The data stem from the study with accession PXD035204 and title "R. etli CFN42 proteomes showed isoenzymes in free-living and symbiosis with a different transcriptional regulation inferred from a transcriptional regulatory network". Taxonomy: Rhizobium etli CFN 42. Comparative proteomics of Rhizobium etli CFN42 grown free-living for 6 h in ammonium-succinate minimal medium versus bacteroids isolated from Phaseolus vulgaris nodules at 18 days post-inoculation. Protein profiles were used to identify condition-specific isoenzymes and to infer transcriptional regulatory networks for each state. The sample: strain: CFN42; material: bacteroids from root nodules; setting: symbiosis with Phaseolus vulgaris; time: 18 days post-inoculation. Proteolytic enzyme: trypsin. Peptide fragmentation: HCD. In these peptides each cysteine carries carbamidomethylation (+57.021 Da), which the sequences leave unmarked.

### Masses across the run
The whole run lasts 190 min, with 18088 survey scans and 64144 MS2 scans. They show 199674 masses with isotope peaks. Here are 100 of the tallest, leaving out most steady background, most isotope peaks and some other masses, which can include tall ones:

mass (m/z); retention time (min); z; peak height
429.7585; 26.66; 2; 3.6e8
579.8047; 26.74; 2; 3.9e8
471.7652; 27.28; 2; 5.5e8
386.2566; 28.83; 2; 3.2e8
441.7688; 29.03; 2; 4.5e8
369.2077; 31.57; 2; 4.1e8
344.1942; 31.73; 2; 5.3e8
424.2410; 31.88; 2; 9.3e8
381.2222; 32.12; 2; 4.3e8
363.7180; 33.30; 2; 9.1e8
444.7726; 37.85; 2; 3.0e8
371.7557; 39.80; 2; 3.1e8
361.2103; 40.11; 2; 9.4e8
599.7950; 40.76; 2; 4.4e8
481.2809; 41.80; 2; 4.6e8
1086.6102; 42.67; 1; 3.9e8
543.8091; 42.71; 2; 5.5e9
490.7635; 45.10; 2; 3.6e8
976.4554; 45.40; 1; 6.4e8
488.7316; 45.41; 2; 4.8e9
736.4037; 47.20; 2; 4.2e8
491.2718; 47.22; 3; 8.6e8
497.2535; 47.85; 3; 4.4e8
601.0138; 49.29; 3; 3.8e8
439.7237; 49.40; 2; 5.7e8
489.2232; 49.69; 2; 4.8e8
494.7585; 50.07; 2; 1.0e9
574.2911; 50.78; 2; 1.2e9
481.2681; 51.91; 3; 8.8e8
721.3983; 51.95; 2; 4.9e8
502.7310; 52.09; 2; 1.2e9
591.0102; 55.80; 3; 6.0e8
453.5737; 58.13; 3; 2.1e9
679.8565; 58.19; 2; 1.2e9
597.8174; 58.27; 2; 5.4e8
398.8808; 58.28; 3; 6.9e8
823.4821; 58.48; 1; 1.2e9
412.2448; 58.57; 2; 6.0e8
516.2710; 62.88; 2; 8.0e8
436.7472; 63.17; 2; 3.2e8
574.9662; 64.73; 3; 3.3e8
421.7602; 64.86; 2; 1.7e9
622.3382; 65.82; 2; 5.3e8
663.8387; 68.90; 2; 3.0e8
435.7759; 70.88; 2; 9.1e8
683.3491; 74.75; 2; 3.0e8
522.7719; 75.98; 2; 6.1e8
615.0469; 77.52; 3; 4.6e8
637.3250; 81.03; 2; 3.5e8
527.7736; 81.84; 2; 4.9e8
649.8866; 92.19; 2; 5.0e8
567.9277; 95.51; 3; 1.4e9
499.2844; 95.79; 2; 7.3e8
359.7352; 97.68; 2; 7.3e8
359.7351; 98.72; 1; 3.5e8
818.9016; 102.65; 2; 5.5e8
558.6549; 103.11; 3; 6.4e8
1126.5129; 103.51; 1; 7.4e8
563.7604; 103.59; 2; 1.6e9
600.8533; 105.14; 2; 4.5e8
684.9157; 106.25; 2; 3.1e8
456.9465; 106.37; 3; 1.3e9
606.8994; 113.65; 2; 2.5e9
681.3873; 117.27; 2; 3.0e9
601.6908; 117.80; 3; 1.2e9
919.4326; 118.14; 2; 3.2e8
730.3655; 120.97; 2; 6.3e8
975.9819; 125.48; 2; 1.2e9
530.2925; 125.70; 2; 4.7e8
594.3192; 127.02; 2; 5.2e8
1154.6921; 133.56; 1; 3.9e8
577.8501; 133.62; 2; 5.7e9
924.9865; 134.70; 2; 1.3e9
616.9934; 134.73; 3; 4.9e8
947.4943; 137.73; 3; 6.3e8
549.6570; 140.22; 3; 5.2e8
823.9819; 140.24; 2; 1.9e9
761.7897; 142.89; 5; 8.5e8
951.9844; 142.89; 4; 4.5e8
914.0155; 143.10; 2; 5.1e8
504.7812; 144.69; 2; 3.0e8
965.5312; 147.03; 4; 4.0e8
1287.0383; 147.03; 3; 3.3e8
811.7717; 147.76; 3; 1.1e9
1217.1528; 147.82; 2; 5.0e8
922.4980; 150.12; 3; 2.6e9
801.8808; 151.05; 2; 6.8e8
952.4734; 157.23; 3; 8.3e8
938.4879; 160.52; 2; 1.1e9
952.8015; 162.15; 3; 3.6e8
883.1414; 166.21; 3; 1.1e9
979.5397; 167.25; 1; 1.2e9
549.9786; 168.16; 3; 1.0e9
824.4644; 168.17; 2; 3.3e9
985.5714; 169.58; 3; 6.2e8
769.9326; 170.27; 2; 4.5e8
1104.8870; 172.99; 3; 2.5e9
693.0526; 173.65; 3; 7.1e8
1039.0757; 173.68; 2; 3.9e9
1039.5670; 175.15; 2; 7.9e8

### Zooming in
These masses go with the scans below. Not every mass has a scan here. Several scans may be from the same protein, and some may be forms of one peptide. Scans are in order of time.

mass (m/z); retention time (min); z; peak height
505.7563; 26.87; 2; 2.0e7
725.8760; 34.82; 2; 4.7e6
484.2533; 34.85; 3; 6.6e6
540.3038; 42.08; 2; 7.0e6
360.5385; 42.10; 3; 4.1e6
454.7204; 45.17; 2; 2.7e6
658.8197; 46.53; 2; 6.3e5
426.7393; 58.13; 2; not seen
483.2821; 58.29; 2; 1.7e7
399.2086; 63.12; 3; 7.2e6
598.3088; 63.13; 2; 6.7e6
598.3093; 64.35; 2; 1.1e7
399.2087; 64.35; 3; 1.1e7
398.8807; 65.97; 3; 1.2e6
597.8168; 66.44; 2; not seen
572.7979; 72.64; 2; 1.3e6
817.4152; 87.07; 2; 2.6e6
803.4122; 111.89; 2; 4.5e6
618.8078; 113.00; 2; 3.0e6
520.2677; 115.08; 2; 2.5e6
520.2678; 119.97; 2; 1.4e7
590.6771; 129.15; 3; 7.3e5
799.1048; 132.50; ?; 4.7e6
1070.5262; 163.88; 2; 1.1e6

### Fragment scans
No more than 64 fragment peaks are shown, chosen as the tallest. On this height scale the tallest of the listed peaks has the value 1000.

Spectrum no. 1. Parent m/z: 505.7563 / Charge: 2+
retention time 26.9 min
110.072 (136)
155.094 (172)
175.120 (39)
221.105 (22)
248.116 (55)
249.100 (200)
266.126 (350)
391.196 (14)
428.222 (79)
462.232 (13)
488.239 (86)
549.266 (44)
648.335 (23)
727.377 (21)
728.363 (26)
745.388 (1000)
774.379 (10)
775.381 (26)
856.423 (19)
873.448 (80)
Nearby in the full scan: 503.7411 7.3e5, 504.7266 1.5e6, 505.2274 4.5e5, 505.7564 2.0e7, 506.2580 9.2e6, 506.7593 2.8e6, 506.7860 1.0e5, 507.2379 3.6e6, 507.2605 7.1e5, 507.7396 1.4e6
Putative peptide: HQPVSASER
Certainty: confident
Protein: Transcriptional regulator protein, TetR family (RHE_CH03689, Q2K3Z2)
Peaks accounted for: y7 = 745.388, b2 = 266.126, b2-NH3 = 249.100, immonium H = 110.072, y8 = 873.448, y8-H2O²⁺ = 428.222, b2-H2O = 248.116, y5 = 549.266, y1 = 175.120, y7-NH3 = 728.363, y6 = 648.335, y7-H2O = 727.377, y8-NH3 = 856.423, y3 = 391.196, y4 = 462.232

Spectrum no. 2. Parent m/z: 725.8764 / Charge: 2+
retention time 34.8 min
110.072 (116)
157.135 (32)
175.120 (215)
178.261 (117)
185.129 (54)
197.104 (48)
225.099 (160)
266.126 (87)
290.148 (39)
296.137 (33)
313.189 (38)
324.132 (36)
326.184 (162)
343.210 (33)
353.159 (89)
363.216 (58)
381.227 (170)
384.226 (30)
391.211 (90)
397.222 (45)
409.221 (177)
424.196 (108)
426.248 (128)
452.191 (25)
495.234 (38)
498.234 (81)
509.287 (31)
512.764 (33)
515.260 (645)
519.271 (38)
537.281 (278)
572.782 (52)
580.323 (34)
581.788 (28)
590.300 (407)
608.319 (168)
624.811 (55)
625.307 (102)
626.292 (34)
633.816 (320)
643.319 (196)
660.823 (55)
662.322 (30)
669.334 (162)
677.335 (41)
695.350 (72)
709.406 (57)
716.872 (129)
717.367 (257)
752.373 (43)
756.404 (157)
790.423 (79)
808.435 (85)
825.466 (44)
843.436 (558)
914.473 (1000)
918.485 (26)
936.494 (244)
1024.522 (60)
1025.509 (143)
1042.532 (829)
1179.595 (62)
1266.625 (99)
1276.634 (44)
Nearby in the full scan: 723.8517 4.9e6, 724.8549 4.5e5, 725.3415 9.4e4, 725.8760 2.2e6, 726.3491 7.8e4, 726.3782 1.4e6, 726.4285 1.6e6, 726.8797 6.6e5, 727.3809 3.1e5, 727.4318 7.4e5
Putative peptide: IASHQASLQPQDR
Certainty: confident
Protein: Hypothetical conserved protein (RHE_CH01016, Q2KBG0)
Peaks accounted for: y8 = 914.473, y9 = 1042.532, y4 = 515.260, y7 = 843.436, y10²⁺ = 590.300, y11²⁺ = 633.816, b5 = 537.281, prec-NH3²⁺ = 717.367, b9 = 936.494, y1 = 175.120, y5 = 643.319, b4 = 409.221, a4 = 381.227, b6 = 608.319, y12²⁺ = 669.334, int. SH = 225.099, y6 = 756.404, y9-NH3 = 1025.509, prec-H2O²⁺ = 716.872, immonium H = 110.072, int. ASHQ = 424.196, y5-H2O = 625.307, y11 = 1266.625, b4-H2O = 391.211, int. SHQ = 353.159, int. HQ = 266.126, b8 = 808.435, y4-NH3 = 498.234, b8-H2O = 790.423, b7 = 695.350, y10 = 1179.595, y9-H2O = 1024.522, y11-H2O²⁺ = 624.811, y12-NH3²⁺ = 660.823, b2 = 185.129, int. SH-CO = 197.104, b12 = 1276.634, b7-H2O = 677.335, y2 = 290.148, b5-H2O = 519.271, a6 = 580.323, y5-NH3 = 626.292, int. ASH = 296.137, y9-H2O²⁺ = 512.764, a2 = 157.135, a5 = 509.287, y10-NH3²⁺ = 581.788, b9-H2O = 918.485

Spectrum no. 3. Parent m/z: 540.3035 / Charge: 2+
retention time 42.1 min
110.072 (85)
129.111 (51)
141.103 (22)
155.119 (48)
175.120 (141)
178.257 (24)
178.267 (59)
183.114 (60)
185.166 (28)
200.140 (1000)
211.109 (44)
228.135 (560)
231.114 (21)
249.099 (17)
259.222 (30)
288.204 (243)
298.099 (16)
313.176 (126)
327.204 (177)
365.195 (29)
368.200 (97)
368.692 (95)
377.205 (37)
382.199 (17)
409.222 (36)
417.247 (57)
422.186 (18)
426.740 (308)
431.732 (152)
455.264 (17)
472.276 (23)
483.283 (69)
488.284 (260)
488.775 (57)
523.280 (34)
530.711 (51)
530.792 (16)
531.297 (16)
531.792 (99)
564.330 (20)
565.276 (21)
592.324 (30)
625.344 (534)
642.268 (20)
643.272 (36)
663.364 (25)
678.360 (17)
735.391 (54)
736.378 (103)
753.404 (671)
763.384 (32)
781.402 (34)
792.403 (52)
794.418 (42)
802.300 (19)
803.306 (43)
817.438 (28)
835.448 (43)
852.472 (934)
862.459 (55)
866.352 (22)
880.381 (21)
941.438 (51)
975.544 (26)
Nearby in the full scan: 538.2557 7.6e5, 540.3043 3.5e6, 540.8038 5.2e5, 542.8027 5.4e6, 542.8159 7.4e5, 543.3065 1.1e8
Putative peptide: NIVQHAELR
Certainty: confident
Protein: Nitrogenase iron protein (nifH, P00462)
Peaks accounted for: a2 = 200.140, y7 = 852.472, y6 = 753.404, b2 = 228.135, y5 = 625.344, y7²⁺ = 426.740, y4 = 488.284, y2 = 288.204, b3 = 327.204, y1 = 175.120, y5²⁺ = 313.176, y6-NH3 = 736.378, prec-NH3²⁺ = 531.792, y6-H2O²⁺ = 368.200, y6-NH3²⁺ = 368.692, immonium H = 110.072, y8²⁺ = 483.283, y3 = 417.247, y6-H2O = 735.391, b7 = 792.403, b2-NH3 = 211.109, y7-NH3 = 835.448, y6²⁺ = 377.205, b5 = 592.324, int. VQH = 365.195, b6 = 663.364, a5 = 564.330, b4 = 455.264, prec-H2O²⁺ = 531.297

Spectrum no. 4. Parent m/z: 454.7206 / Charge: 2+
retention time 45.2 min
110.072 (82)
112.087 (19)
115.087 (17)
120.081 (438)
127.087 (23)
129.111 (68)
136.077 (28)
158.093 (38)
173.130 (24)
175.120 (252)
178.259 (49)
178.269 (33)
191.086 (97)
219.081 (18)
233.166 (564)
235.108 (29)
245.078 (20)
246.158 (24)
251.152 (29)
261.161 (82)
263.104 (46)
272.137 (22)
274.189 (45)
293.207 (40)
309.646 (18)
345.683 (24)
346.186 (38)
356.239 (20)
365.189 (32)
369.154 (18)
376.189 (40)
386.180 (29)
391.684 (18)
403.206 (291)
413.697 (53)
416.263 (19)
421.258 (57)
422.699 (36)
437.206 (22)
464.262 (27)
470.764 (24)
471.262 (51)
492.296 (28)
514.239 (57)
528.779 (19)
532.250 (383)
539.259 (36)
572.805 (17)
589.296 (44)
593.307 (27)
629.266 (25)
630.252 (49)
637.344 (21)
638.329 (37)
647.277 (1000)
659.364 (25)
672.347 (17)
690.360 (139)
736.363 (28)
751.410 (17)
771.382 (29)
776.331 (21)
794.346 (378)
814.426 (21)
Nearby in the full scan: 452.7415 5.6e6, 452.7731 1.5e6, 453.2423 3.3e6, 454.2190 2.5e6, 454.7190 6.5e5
Putative peptide: LFDEGGNR as its M+1 isotope
Certainty: confident
Protein: Sugar ABC transporter, ATP-binding protein (RHE_CH03840, Q2K3J9)
Peaks accounted for: y6 = 647.277, a2 = 233.166, immonium F = 120.081, y5 = 532.250, y7 = 794.346, y4 = 403.206, y1 = 175.120, b2 = 261.161, y5-H2O = 514.239, y6-NH3 = 630.252, int. FD = 263.104, b3 = 376.189, y1-NH3 = 158.093, y3 = 346.186, y4-NH3 = 386.180, int. FD-CO = 235.108, y6-H2O = 629.266, y2-NH3 = 272.137, y7-H2O = 776.331, int. DE = 245.078, immonium R-NH3 = 112.087

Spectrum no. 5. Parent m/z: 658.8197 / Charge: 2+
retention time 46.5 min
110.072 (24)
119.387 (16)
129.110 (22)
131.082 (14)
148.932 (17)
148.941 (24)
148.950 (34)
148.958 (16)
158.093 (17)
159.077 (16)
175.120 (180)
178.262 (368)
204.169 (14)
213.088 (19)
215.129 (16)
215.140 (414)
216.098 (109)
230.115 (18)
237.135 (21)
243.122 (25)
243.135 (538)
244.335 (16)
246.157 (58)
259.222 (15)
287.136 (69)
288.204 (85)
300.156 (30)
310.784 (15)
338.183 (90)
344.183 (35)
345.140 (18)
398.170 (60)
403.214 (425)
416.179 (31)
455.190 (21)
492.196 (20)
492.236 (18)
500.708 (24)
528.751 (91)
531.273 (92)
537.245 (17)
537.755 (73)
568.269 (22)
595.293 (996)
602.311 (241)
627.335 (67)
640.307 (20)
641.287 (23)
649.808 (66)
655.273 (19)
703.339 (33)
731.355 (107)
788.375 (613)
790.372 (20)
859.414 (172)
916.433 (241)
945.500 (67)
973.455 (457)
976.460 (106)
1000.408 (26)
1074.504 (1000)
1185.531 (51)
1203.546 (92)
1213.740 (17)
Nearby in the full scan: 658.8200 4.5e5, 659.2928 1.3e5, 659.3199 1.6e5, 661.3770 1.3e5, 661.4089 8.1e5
Putative peptide: IETGGAGEAQPMR
Certainty: confident
Protein: Dihydrolipoamide acetyltransferase component of pyruvate dehydrogenase complex (bkdB, Q2K1B9)
Peaks accounted for: y11 = 1074.504, y7 = 788.375, b2 = 243.135, y10 = 973.455, y3 = 403.214, a2 = 215.140, y9 = 916.433, y5 = 602.311, y1 = 175.120, y8 = 859.414, int. TGG = 216.098, y6 = 731.355, y4 = 531.273, y12 = 1203.546, y11-H2O²⁺ = 528.751, y11²⁺ = 537.755, int. TGGA = 287.136, prec-H2O²⁺ = 649.808, y12-H2O = 1185.531, b3 = 344.183, int. ETGG = 345.140, y1-NH3 = 158.093, int. TG = 159.077, int. TG-CO = 131.082

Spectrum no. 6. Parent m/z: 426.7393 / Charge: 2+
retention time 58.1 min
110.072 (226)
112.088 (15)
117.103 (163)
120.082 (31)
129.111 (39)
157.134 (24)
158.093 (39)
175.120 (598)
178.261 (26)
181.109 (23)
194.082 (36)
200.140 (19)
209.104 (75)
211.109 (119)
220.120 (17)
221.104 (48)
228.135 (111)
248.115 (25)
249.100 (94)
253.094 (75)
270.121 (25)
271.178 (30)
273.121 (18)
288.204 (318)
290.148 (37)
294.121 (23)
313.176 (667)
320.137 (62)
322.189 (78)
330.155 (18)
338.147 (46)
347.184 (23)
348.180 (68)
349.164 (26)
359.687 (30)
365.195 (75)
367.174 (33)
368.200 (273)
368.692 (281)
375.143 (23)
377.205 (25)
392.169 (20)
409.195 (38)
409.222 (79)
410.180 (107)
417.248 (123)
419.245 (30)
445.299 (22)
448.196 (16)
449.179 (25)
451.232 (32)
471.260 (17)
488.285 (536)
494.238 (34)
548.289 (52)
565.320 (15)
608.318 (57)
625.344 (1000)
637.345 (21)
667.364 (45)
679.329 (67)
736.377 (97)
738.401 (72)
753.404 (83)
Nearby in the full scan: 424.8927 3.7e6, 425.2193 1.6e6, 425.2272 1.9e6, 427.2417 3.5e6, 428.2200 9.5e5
Relative to scan 3, the neutral mass is about 227.13 Da lighter. Recurring here: scan 3's y1, y2, y3, y4, y5, y5²⁺, y6 and y6²⁺. Shifted by that mass: that scan's b4 to 228.135 (b2 here), b5 to 365.195 (b3 here).
Putative peptide: VQHAELR
Certainty: confident
Protein: Nitrogenase iron protein (nifH, P00462)
Peaks accounted for: y5 = 625.344, y5²⁺ = 313.176, y1 = 175.120, y4 = 488.285, y2 = 288.204, y6-NH3²⁺ = 368.692, y6-H2O²⁺ = 368.200, immonium H = 110.072, y3 = 417.248, b2-NH3 = 211.109, b2 = 228.135, y6-NH3 = 736.377, y6 = 753.404, b3 = 365.195, int. HA = 209.104, int. HAE-H2O = 320.137, y5-NH3 = 608.318, int. HAE = 338.147, y1-NH3 = 158.093, int. HAEL = 451.232, y2-NH3 = 271.178, y6²⁺ = 377.205, b3-H2O = 347.184, int. HA-CO = 181.109, a2 = 200.140, y4-NH3 = 471.260, immonium R-NH3 = 112.088

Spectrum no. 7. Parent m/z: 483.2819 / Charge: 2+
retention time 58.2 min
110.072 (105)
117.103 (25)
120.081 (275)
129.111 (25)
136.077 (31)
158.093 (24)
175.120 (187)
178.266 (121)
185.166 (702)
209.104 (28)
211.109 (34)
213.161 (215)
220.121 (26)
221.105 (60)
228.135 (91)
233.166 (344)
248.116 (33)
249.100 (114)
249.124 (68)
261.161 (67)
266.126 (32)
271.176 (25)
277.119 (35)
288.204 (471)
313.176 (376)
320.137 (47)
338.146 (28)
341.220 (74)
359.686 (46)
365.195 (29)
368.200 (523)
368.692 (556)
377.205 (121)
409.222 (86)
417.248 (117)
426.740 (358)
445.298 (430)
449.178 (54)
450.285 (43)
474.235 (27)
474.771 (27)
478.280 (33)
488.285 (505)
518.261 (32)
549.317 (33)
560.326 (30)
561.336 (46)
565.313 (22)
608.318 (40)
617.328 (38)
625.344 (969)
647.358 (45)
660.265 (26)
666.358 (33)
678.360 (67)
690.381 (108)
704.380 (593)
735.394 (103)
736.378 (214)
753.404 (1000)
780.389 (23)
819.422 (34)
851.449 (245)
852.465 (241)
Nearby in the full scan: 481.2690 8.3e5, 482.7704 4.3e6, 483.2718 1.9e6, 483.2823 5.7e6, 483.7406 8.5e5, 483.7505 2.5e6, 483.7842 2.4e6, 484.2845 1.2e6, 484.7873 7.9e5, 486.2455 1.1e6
Against scan 6, this peptide measures about 113.09 Da heavier. Recurring here: scan 6's y1, y2, y3, y4, y5, y5²⁺, y6 and y6²⁺. Moved by the same mass: that scan's b2 to 341.220 (b3 here), b3 to 478.280 (b4 here).
Putative peptide: IVQHAELR
Certainty: confident
Protein: Nitrogenase iron protein (nifH, P00462)
Peaks accounted for: y6 = 753.404, y5 = 625.344, a2 = 185.166, y6-NH3²⁺ = 368.692, y6-H2O²⁺ = 368.200, y4 = 488.285, y2 = 288.204, y5²⁺ = 313.176, y7²⁺ = 426.740, y7 = 852.465, b2 = 213.161, y6-NH3 = 736.378, y1 = 175.120, y6²⁺ = 377.205, y3 = 417.248, immonium H = 110.072, y6-H2O = 735.394, int. VQ = 228.135, b3 = 341.220, b6 = 678.360, int. HAE-H2O = 320.137, a4 = 450.285, y5-NH3 = 608.318, b5 = 549.317, b4 = 478.280, int. QH = 266.126, int. VQH = 365.195, int. HA = 209.104, int. HAE = 338.146, prec-NH3²⁺ = 474.771, y2-NH3 = 271.176, y1-NH3 = 158.093

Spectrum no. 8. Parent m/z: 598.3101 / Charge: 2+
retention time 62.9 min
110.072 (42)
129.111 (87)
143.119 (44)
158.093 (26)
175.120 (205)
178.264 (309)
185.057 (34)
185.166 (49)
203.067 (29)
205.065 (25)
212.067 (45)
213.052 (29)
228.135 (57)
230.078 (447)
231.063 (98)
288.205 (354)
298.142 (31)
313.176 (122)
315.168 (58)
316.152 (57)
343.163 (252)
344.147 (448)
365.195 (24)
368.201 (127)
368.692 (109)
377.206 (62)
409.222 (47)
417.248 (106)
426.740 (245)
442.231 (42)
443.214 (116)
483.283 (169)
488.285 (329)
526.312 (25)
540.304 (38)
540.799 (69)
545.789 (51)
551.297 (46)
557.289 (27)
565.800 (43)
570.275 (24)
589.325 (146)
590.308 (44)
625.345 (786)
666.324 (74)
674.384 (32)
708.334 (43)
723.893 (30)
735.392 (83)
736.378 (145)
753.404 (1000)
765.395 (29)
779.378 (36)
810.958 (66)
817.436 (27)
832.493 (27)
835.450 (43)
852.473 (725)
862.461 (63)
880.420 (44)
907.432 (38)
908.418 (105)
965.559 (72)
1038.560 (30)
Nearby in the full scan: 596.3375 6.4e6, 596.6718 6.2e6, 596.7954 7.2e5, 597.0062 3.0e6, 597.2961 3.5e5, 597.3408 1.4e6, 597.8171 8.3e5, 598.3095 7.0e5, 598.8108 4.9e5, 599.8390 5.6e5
Relative to scan 3, this peptide measures about 116.01 Da heavier. Shared peaks include that scan's y4, y5, y5²⁺, y6, y6²⁺, y7, y7²⁺ and y8²⁺. Shifted by that mass: that scan's b2 to 344.147 (b3 here), b3 to 443.214 (b4 here), b5 to 708.334 (b6 here), b6 to 779.378 (b7 here), b7 to 908.418 (b8 here).
Putative peptide: DN(deam)IVQHAELR
Certainty: confident
Protein: Nitrogenase iron protein (nifH, P00462)
Peaks accounted for: y6 = 753.404, y5 = 625.345, y7 = 852.473, b3 = 344.147, y2 = 288.205, y4 = 488.285, y7²⁺ = 426.740, y1 = 175.120, y8²⁺ = 483.283, y6-NH3 = 736.378, y6-H2O²⁺ = 368.201, y5²⁺ = 313.176, b4 = 443.214, y6-NH3²⁺ = 368.692, y3 = 417.248, b8 = 908.418, b2 = 231.063, y6-H2O = 735.392, y8 = 965.559, y9²⁺ = 540.799, y6²⁺ = 377.206, int. VQ = 228.135, a3 = 316.152, a8 = 880.420, b6 = 708.334, y7-NH3 = 835.450, immonium H = 110.072, b7 = 779.378, b2-H2O = 213.052, a2 = 203.067, y1-NH3 = 158.093, int. VQH = 365.195

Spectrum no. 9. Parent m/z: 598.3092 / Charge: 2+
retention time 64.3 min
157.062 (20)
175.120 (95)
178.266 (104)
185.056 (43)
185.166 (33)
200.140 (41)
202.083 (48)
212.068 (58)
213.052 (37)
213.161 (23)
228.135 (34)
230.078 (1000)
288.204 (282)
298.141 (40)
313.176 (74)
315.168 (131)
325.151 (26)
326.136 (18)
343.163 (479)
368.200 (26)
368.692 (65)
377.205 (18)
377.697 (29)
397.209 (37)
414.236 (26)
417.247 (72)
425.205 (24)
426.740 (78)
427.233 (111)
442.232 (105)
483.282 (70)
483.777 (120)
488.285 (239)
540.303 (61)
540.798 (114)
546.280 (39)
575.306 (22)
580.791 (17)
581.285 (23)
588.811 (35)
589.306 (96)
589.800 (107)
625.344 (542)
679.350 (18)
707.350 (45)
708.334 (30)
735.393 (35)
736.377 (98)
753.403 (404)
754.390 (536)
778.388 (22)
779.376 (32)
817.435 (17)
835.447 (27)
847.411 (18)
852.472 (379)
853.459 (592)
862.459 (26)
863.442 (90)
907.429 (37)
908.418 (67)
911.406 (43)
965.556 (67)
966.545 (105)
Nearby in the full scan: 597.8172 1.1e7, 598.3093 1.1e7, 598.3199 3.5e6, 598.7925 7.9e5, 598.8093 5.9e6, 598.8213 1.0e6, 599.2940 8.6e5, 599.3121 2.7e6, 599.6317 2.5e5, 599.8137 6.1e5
Same precursor as scan 8. A modification may sit on another residue here, which would move the fragments between the two sites. The peaks in common include scan 8's b8, y1, y2, y3, y4, y5, y5²⁺ and y9²⁺.
Putative peptide: DNIVQ(deam)HAELR
Certainty: tentative
Other candidates: DNIVQHAELR as its M+1 isotope [doubtful]
Protein: Nitrogenase iron protein (nifH, P00462)
Peaks accounted for (best match): b2 = 230.078, y7 = 853.459, y5 = 625.344, y6 = 754.390, b3 = 343.163, y2 = 288.204, y4 = 488.285, a3 = 315.168, y8²⁺ = 483.777, y9²⁺ = 540.798, y7²⁺ = 427.233, prec-NH3²⁺ = 589.800, y8 = 966.545, b4 = 442.232, y6-H2O = 736.377, prec-H2O²⁺ = 589.306, y1 = 175.120, y5²⁺ = 313.176, y3 = 417.247, b8 = 908.418, y6-H2O²⁺ = 368.692, b2-H2O = 212.068, a2 = 202.083, int. NI-CO = 200.140, b2-NH3 = 213.052, int. NI = 228.135, int. IV-CO = 185.166, b7 = 779.376, b6 = 708.334, y6²⁺ = 377.697, y7-H2O = 835.447, a4 = 414.236, b3-H2O = 325.151, b4-NH3 = 425.205, int. IV = 213.161, b3-NH3 = 326.136

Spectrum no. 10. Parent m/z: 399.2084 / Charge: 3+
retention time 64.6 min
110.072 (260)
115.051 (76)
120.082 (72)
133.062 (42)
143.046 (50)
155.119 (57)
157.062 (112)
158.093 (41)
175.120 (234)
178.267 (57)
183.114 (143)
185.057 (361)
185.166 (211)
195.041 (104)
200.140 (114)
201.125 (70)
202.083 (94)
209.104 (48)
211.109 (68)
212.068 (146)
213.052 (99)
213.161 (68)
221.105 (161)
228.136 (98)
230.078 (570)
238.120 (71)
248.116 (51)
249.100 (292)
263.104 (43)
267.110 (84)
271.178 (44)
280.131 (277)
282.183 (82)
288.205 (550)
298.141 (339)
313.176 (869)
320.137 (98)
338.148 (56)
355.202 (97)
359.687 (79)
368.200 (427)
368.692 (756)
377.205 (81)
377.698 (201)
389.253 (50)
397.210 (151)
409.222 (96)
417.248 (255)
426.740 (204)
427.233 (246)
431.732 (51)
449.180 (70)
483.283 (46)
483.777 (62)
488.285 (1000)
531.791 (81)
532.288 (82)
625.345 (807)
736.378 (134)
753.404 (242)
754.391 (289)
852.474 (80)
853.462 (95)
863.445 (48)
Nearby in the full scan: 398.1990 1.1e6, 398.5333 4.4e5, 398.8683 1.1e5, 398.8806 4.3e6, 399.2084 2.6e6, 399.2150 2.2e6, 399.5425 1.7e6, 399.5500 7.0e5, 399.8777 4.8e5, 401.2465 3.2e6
Same neutral mass as scan 8, in a different charge state, but 2 min later. A modification may sit on another residue here, which would move the fragments between the two sites. The peaks in common include scan 8's y1, y2, y3, y4, y5 and y5²⁺.
Putative peptide: DNIVQ(deam)HAELR
Certainty: fairly confident
Protein: Nitrogenase iron protein (nifH, P00462)
Peaks accounted for: y4 = 488.285, y5²⁺ = 313.176, y5 = 625.345, y6-H2O²⁺ = 368.692, b2 = 230.078, y2 = 288.205, y6 = 754.391, immonium H = 110.072, y3 = 417.248, y7²⁺ = 427.233, y1 = 175.120, int. IV-CO = 185.166, y6²⁺ = 377.698, b2-H2O = 212.068, y6-H2O = 736.378, int. NI-CO = 200.140, b2-NH3 = 213.052, int. NI = 228.136, y7 = 853.462, a2 = 202.083, int. Q(deam)H = 267.110, y9-NH3²⁺ = 532.288, y9-H2O²⁺ = 531.791, int. IV = 213.161, y8²⁺ = 483.777, int. Q(deam)HA = 338.148, int. HA = 209.104, y2-NH3 = 271.178, y1-NH3 = 158.093

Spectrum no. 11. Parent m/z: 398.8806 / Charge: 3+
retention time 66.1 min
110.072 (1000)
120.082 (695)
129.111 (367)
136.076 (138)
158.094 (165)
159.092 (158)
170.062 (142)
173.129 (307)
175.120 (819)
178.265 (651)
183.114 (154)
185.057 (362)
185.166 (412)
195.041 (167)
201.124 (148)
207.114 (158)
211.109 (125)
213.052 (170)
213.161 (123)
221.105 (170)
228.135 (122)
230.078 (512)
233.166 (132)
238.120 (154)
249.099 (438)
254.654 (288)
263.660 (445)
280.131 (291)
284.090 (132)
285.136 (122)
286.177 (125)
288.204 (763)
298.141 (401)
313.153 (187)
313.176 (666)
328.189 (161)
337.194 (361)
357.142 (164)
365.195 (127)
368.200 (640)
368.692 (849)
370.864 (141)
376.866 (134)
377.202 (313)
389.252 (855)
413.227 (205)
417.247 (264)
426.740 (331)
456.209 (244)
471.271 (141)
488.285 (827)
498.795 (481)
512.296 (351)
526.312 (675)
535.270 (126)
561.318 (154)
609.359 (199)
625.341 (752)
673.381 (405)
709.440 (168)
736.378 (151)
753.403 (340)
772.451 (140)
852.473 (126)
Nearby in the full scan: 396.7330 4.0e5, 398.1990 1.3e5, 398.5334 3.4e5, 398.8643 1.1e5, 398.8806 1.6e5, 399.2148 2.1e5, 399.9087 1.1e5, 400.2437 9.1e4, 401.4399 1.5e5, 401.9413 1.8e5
Compared with scan 10, the neutral mass is about 0.98 Da lighter. Recurring here: scan 10's b2, y1, y2, y3, y4, y5 and y5²⁺. Shifted by that mass, divided by the ion's charge: that scan's y6 to 753.403, y6²⁺ to 377.202, y7 to 852.473, y7²⁺ to 426.740.
Putative peptide: DNIVQHAELR
Certainty: confident
Protein: Nitrogenase iron protein (nifH, P00462)
Peaks accounted for: immonium H = 110.072, y6-NH3²⁺ = 368.692, y4 = 488.285, y1 = 175.120, y2 = 288.204, y5 = 625.341, y5²⁺ = 313.176, y6-H2O²⁺ = 368.200, b2 = 230.078, int. IV-CO = 185.166, y6 = 753.403, y7²⁺ = 426.740, y6²⁺ = 377.202, y3 = 417.247, b2-NH3 = 213.052, y1-NH3 = 158.094, y6-NH3 = 736.378, int. VQH = 365.195, y7 = 852.473, int. IV = 213.161, int. NI = 228.135
Likely co-fragmented peptide: M(ox)GSEVFHTLR (3+, m/z 398.20): y3 = 389.252, y4 = 526.312, y5 = 673.381, y6 = 772.451

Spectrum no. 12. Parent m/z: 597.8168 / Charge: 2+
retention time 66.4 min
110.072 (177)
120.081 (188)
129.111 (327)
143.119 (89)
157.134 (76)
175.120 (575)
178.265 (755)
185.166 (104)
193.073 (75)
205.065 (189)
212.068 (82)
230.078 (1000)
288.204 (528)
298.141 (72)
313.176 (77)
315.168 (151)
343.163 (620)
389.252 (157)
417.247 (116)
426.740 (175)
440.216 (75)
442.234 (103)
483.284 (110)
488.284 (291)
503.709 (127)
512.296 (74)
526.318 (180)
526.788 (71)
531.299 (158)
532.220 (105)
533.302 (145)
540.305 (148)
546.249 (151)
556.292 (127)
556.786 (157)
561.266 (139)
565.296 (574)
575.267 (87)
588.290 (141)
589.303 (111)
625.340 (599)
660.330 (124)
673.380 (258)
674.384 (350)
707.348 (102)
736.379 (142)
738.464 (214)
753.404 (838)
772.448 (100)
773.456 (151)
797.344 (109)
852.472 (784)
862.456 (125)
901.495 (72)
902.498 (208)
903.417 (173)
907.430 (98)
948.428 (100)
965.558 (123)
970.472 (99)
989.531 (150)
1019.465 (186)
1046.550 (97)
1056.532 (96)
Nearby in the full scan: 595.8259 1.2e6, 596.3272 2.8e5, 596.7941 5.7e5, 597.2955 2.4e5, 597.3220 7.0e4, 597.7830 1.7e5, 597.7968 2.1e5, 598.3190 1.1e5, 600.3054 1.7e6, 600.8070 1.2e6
Same neutral mass as scan 11, at another charge and at about the same time. Recurring here: scan 11's y2, y3, y4, y5, y5²⁺, y6, y7 and y7²⁺.
Putative peptide: DNIVQHAELR
Certainty: confident
Protein: Nitrogenase iron protein (nifH, P00462)
Peaks accounted for: b2 = 230.078, y6 = 753.404, y7 = 852.472, b3 = 343.163, y5 = 625.340, y1 = 175.120, y2 = 288.204, y4 = 488.284, immonium H = 110.072, y7²⁺ = 426.740, y9-H2O²⁺ = 531.299, a3 = 315.168, y9²⁺ = 540.305, y6-NH3 = 736.379, y8 = 965.558, y3 = 417.247, prec-NH3²⁺ = 589.303, y8²⁺ = 483.284, b4 = 442.234, b6 = 707.348, b8 = 907.430, b2-H2O = 212.068, y5²⁺ = 313.176
Likely co-fragmented peptide: M(ox)GSEVFHTLR (2+, m/z 596.79): b2 = 205.065, y3 = 389.252, y5 = 673.380, y6 = 772.448, y7 = 901.495

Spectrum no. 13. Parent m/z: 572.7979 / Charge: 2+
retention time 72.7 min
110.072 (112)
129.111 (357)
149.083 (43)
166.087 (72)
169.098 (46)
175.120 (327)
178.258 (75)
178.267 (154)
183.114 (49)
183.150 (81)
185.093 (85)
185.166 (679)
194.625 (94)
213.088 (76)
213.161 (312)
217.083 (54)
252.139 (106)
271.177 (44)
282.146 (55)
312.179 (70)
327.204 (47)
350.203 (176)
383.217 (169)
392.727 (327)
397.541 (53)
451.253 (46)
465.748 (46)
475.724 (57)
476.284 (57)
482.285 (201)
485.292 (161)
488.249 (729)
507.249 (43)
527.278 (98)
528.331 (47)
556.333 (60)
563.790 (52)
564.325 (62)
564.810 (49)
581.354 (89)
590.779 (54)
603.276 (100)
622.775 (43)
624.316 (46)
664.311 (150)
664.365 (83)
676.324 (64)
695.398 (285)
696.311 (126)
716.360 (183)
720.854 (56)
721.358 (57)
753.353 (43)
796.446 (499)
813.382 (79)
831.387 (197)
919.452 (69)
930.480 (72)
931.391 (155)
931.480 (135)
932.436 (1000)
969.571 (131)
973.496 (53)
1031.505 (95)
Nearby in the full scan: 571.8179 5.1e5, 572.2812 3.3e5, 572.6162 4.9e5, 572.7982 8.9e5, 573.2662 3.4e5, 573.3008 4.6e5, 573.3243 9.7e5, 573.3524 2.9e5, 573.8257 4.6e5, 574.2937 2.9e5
Putative peptide: IVTDLDPSER
Certainty: leaning
Other candidates: LVTDLDPSER [doubtful]
Protein: Sugar ABC transporter, ATP-binding protein (RHE_CH03840, Q2K3J9)
Peaks accounted for (best match): y8 = 932.436, y4 = 488.249, a2 = 185.166, y1 = 175.120, b2 = 213.161, y7 = 831.387, y6 = 716.360, y5 = 603.276, y9 = 1031.505, int. PS = 185.093, y7-H2O = 813.382, int. DP = 213.088, int. TD = 217.083, prec-H2O²⁺ = 563.790, y9-H2O²⁺ = 507.249

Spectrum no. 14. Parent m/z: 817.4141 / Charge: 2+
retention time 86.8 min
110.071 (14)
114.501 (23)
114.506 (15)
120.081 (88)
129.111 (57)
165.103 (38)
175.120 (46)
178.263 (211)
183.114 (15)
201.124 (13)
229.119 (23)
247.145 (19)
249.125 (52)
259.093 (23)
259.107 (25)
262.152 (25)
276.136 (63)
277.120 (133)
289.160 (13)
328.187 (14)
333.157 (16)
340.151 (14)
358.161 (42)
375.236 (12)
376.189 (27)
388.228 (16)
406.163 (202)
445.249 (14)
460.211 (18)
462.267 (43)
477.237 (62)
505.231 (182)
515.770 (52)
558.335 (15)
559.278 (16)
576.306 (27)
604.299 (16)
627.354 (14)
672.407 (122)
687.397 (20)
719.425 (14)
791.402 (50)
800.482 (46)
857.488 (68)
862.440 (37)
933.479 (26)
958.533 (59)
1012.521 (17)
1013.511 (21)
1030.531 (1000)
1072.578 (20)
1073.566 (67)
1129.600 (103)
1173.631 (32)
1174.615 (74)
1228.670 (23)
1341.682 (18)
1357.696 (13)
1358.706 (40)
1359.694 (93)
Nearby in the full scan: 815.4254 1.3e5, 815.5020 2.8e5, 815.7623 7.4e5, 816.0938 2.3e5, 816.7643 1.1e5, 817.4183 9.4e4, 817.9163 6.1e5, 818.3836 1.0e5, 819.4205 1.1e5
Putative peptide: FEEVVPAAGSTNSAVR
Certainty: confident
Protein: Hypothetical conserved protein (RHE_PB00140, Q2K263)
Peaks accounted for: y11 = 1030.531, b3 = 406.163, b4 = 505.231, b2 = 277.120, y12 = 1129.600, immonium F = 120.081, a4 = 477.237, a2 = 249.125, y11²⁺ = 515.770, y8 = 791.402, y1 = 175.120, int. EEV = 358.161, y9 = 862.440, a5 = 576.306, y10 = 933.479, b2-H2O = 259.107, int. EE = 259.093, int. EV = 229.119, y13 = 1228.670, y11-NH3 = 1013.511, y11-H2O = 1012.521, b5 = 604.299, int. EEV-H2O = 340.151, int. EVV = 328.187, int. EV-CO = 201.124

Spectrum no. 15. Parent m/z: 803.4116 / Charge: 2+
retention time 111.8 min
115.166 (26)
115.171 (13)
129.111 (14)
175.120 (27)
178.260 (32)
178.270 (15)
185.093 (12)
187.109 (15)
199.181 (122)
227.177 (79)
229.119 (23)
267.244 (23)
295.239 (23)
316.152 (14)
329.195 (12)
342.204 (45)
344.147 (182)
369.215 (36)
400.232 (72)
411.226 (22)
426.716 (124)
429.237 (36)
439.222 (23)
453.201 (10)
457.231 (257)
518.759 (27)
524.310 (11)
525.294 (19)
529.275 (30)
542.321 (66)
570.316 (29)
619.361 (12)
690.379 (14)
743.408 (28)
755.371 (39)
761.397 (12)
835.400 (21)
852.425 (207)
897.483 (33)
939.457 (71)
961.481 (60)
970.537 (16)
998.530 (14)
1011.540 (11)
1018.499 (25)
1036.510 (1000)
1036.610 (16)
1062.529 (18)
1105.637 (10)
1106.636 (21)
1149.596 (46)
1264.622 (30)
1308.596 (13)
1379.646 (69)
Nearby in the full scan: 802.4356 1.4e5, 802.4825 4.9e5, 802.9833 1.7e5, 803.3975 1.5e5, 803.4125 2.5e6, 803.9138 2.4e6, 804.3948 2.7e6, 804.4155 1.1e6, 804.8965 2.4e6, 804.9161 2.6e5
Putative peptide: LIDDLPSPPEEPQR
Certainty: confident
Protein: Hypothetical conserved protein (RHE_CH01016, Q2KBG0)
Peaks accounted for: y9 = 1036.510, b4 = 457.231, y7 = 852.425, int. IDD = 344.147, y7²⁺ = 426.716, a2 = 199.181, b2 = 227.177, y3 = 400.232, y8 = 939.457, y12 = 1379.646, a5 = 542.321, y10 = 1149.596, b3 = 342.204, y6 = 755.371, a4 = 429.237, y11 = 1264.622, y4 = 529.275, b5 = 570.316, y9²⁺ = 518.759, y1 = 175.120, y9-H2O = 1018.499, int. ID = 229.119, b4-H2O = 439.222, y7-NH3 = 835.400, int. PS = 185.093, int. PPEE = 453.201

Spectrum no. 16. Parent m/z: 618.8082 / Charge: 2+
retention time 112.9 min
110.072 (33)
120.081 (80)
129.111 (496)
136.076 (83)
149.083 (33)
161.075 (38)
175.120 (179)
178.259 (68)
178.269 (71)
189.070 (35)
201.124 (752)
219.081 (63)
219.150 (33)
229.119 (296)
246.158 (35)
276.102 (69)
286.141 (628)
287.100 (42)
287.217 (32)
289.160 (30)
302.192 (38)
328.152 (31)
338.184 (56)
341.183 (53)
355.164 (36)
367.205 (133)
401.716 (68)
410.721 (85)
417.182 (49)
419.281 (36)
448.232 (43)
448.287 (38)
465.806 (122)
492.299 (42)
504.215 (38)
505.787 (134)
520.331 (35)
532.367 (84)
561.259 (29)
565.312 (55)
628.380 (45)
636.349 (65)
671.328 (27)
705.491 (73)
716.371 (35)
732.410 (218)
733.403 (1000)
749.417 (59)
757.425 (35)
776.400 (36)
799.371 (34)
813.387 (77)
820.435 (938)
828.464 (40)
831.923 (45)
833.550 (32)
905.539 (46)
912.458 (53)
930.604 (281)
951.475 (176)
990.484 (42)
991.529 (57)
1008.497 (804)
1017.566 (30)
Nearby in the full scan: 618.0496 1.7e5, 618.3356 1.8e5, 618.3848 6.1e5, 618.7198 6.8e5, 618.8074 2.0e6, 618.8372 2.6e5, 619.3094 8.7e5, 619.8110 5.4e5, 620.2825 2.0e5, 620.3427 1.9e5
Putative peptide: DLGMSPANIYR
Certainty: confident
Protein: Transcriptional regulator protein, TetR family (RHE_CH03689, Q2K3Z2)
Peaks accounted for: y6 = 733.403, y7 = 820.435, y9 = 1008.497, a2 = 201.124, b3 = 286.141, b2 = 229.119, y1 = 175.120, y8 = 951.475, y6²⁺ = 367.205, y7²⁺ = 410.721, immonium Y = 136.076, int. GMS = 276.102, y7-H2O²⁺ = 401.716, y5 = 636.349, int. MS = 219.081, y2 = 338.184, y4 = 565.312, b4 = 417.182, y9-H2O = 990.484, int. GM-CO = 161.075, b5 = 504.215, int. GM = 189.070, y6-NH3 = 716.371

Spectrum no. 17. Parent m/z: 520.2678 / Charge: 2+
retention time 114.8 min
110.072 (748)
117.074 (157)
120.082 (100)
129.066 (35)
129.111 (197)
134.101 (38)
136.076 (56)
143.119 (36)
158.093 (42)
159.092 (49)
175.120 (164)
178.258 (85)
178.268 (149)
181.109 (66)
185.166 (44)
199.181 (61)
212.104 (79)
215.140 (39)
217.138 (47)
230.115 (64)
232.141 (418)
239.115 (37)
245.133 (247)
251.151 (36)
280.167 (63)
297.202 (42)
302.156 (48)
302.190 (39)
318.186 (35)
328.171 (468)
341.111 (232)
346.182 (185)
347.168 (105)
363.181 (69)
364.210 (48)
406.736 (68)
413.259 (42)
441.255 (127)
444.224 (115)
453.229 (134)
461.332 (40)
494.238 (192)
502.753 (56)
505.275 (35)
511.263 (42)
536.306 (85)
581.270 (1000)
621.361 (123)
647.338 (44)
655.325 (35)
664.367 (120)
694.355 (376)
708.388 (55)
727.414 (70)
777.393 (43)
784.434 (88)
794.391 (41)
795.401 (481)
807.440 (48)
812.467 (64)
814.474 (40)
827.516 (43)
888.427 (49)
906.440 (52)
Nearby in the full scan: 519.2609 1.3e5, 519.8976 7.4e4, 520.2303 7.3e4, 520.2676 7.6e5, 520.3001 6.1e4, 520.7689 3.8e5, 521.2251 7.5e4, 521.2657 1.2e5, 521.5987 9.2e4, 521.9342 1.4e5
Putative peptide: MITLAYGDR
Certainty: doubtful
Other candidates: MITALYGDR [doubtful]
Peaks accounted for (best match): y5 = 581.270, y7 = 795.401, b3-H2O = 328.171, y6 = 694.355, b2 = 245.133, b3 = 346.182, y1 = 175.120, b4-H2O = 441.255, y3 = 347.168, immonium Y = 136.076, a2 = 217.138, y7-H2O = 777.393, y1-NH3 = 158.093, prec-H2O²⁺ = 511.263, int. IT = 215.140, a3 = 318.186

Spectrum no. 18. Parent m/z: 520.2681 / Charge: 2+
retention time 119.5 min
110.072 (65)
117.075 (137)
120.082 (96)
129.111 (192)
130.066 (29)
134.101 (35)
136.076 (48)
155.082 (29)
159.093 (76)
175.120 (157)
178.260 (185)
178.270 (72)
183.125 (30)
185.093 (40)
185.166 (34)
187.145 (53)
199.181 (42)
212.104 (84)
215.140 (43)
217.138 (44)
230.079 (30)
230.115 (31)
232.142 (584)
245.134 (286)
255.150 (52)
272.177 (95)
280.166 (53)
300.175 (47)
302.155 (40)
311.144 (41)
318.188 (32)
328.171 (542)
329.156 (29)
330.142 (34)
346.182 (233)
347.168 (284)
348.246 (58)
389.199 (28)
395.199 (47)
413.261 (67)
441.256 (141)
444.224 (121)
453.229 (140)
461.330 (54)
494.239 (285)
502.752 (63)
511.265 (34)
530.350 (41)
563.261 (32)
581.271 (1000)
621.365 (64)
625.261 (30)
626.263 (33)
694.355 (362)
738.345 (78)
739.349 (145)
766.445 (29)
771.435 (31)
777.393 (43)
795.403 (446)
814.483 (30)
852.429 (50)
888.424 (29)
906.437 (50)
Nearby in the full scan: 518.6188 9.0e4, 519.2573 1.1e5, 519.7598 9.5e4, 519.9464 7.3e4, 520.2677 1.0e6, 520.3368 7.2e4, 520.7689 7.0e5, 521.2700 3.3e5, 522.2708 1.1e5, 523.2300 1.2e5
Putative peptide: MITLAYGDR
Certainty: tentative
Other candidates: MITALYGDR [doubtful]
Peaks accounted for (best match): y5 = 581.271, b3-H2O = 328.171, y7 = 795.403, y6 = 694.355, b2 = 245.134, y3 = 347.168, b3 = 346.182, y1 = 175.120, b4-H2O = 441.256, int. IT-CO = 187.145, immonium Y = 136.076, a2 = 217.138, int. IT = 215.140, y7-H2O = 777.393, y3-NH3 = 330.142, prec-H2O²⁺ = 511.265, a3 = 318.188, y5-H2O = 563.261, y3-H2O = 329.156, y7-H2O²⁺ = 389.199

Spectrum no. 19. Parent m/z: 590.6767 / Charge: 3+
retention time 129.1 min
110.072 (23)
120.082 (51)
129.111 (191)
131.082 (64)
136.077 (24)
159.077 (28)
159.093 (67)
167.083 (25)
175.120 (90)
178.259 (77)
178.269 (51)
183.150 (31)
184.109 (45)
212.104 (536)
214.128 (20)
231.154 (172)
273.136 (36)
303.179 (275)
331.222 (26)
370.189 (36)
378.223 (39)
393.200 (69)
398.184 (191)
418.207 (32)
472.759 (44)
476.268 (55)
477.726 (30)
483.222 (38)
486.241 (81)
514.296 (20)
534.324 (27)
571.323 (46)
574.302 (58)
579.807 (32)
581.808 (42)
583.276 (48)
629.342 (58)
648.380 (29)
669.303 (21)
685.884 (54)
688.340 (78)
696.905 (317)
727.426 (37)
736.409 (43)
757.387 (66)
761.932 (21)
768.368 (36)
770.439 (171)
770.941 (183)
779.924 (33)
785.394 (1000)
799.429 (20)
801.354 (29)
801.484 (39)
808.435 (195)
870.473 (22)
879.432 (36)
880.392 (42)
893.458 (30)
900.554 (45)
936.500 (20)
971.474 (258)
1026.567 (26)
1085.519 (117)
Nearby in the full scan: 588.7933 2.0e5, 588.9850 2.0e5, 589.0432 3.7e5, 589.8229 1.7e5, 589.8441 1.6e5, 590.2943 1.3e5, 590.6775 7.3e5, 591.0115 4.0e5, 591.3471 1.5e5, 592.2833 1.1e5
Putative peptide: unassigned

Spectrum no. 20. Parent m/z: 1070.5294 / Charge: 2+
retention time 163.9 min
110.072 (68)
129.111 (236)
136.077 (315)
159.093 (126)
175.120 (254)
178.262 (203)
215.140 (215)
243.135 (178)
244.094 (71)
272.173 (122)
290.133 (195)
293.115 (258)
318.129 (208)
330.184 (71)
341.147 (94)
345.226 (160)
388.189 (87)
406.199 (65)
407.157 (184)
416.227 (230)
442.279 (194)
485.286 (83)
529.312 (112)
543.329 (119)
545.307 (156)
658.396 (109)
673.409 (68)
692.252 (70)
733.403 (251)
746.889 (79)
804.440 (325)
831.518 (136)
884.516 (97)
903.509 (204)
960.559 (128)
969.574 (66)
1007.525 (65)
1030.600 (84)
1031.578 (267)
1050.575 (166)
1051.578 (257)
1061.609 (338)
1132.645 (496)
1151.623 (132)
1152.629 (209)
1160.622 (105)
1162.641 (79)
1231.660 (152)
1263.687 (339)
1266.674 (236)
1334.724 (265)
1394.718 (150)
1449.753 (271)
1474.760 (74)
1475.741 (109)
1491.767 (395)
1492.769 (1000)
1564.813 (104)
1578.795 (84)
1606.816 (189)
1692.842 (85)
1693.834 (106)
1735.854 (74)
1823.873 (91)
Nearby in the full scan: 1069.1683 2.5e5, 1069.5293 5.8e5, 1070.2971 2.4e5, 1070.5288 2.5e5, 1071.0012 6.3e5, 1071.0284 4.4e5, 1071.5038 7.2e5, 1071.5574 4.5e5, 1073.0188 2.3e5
Putative peptide: EIYENPENTFVAGFIGSPR
Certainty: confident
Protein: Sugar ABC transporter, ATP-binding protein (RHE_CH03840, Q2K3J9)
Peaks accounted for: y14 = 1491.767, y8 = 804.440, immonium Y = 136.077, y1 = 175.120, y7 = 733.403, y4 = 416.227, a2 = 215.140, y9 = 903.509, int. YEN = 407.157, b2 = 243.135, y10 = 1050.575, y13 = 1394.718, y11 = 1151.623, y2 = 272.173, y5 = 529.312, int. ENP = 341.147, b3-H2O = 388.189, b3 = 406.199

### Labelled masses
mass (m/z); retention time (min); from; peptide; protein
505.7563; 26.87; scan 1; HQPVSASER; Transcriptional regulator protein, TetR family (Q2K3Z2)
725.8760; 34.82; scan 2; IASHQASLQPQDR; Hypothetical conserved protein (Q2KBG0)
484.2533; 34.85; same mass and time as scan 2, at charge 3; IASHQASLQPQDR; Hypothetical conserved protein (Q2KBG0)
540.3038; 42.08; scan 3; NIVQHAELR; nifH
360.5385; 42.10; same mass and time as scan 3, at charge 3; NIVQHAELR; nifH
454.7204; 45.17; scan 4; LFDEGGNR as its M+1 isotope; Sugar ABC transporter, ATP-binding protein (Q2K3J9)
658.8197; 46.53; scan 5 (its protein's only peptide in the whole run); IETGGAGEAQPMR; bkdB (rests on one peptide)
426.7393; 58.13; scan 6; VQHAELR; nifH
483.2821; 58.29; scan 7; IVQHAELR; nifH
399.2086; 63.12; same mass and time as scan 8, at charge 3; DN(deam)IVQHAELR; nifH
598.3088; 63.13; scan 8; DN(deam)IVQHAELR; nifH
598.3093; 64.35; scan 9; DNIVQ(deam)HAELR (uncertain); nifH
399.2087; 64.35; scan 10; DNIVQ(deam)HAELR; nifH
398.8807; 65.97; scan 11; DNIVQHAELR; nifH
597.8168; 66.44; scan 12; DNIVQHAELR; nifH
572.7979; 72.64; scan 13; IVTDLDPSER (I or L uncertain); Sugar ABC transporter, ATP-binding protein (Q2K3J9)
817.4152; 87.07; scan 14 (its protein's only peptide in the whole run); FEEVVPAAGSTNSAVR; Hypothetical conserved protein (Q2K263) (rests on one peptide)
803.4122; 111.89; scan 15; LIDDLPSPPEEPQR; Hypothetical conserved protein (Q2KBG0)
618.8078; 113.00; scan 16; DLGMSPANIYR; Transcriptional regulator protein, TetR family (Q2K3Z2)
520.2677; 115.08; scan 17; MITLAYGDR (only a guess); -
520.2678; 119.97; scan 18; MITLAYGDR (only a guess); -
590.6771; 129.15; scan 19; no label; -
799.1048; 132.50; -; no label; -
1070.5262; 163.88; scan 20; EIYENPENTFVAGFIGSPR; Sugar ABC transporter, ATP-binding protein (Q2K3J9)

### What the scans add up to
- Scans 1 and 16: 2 peptides of Transcriptional regulator protein, TetR family (RHE_CH03689, Q2K3Z2). These scans cover residues 44-54 and 83-91 of its 202 residues.
- Scans 2 and 15: 2 peptides of Hypothetical conserved protein (RHE_CH01016, Q2KBG0). These scans cover residues 89-101 and 147-160 of its 164 residues.
- Scans 3, 6, 7, 8, 9, 10, 11 and 12: 4 peptides of Nitrogenase iron protein (nifH, P00462). These scans cover residues 215-224 of its 297 residues.
- Scans 4, 13 and 20: 3 peptides of Sugar ABC transporter, ATP-binding protein (RHE_CH03840, Q2K3J9). These scans cover residues 72-81, 226-244 and 352-359 of its 361 residues.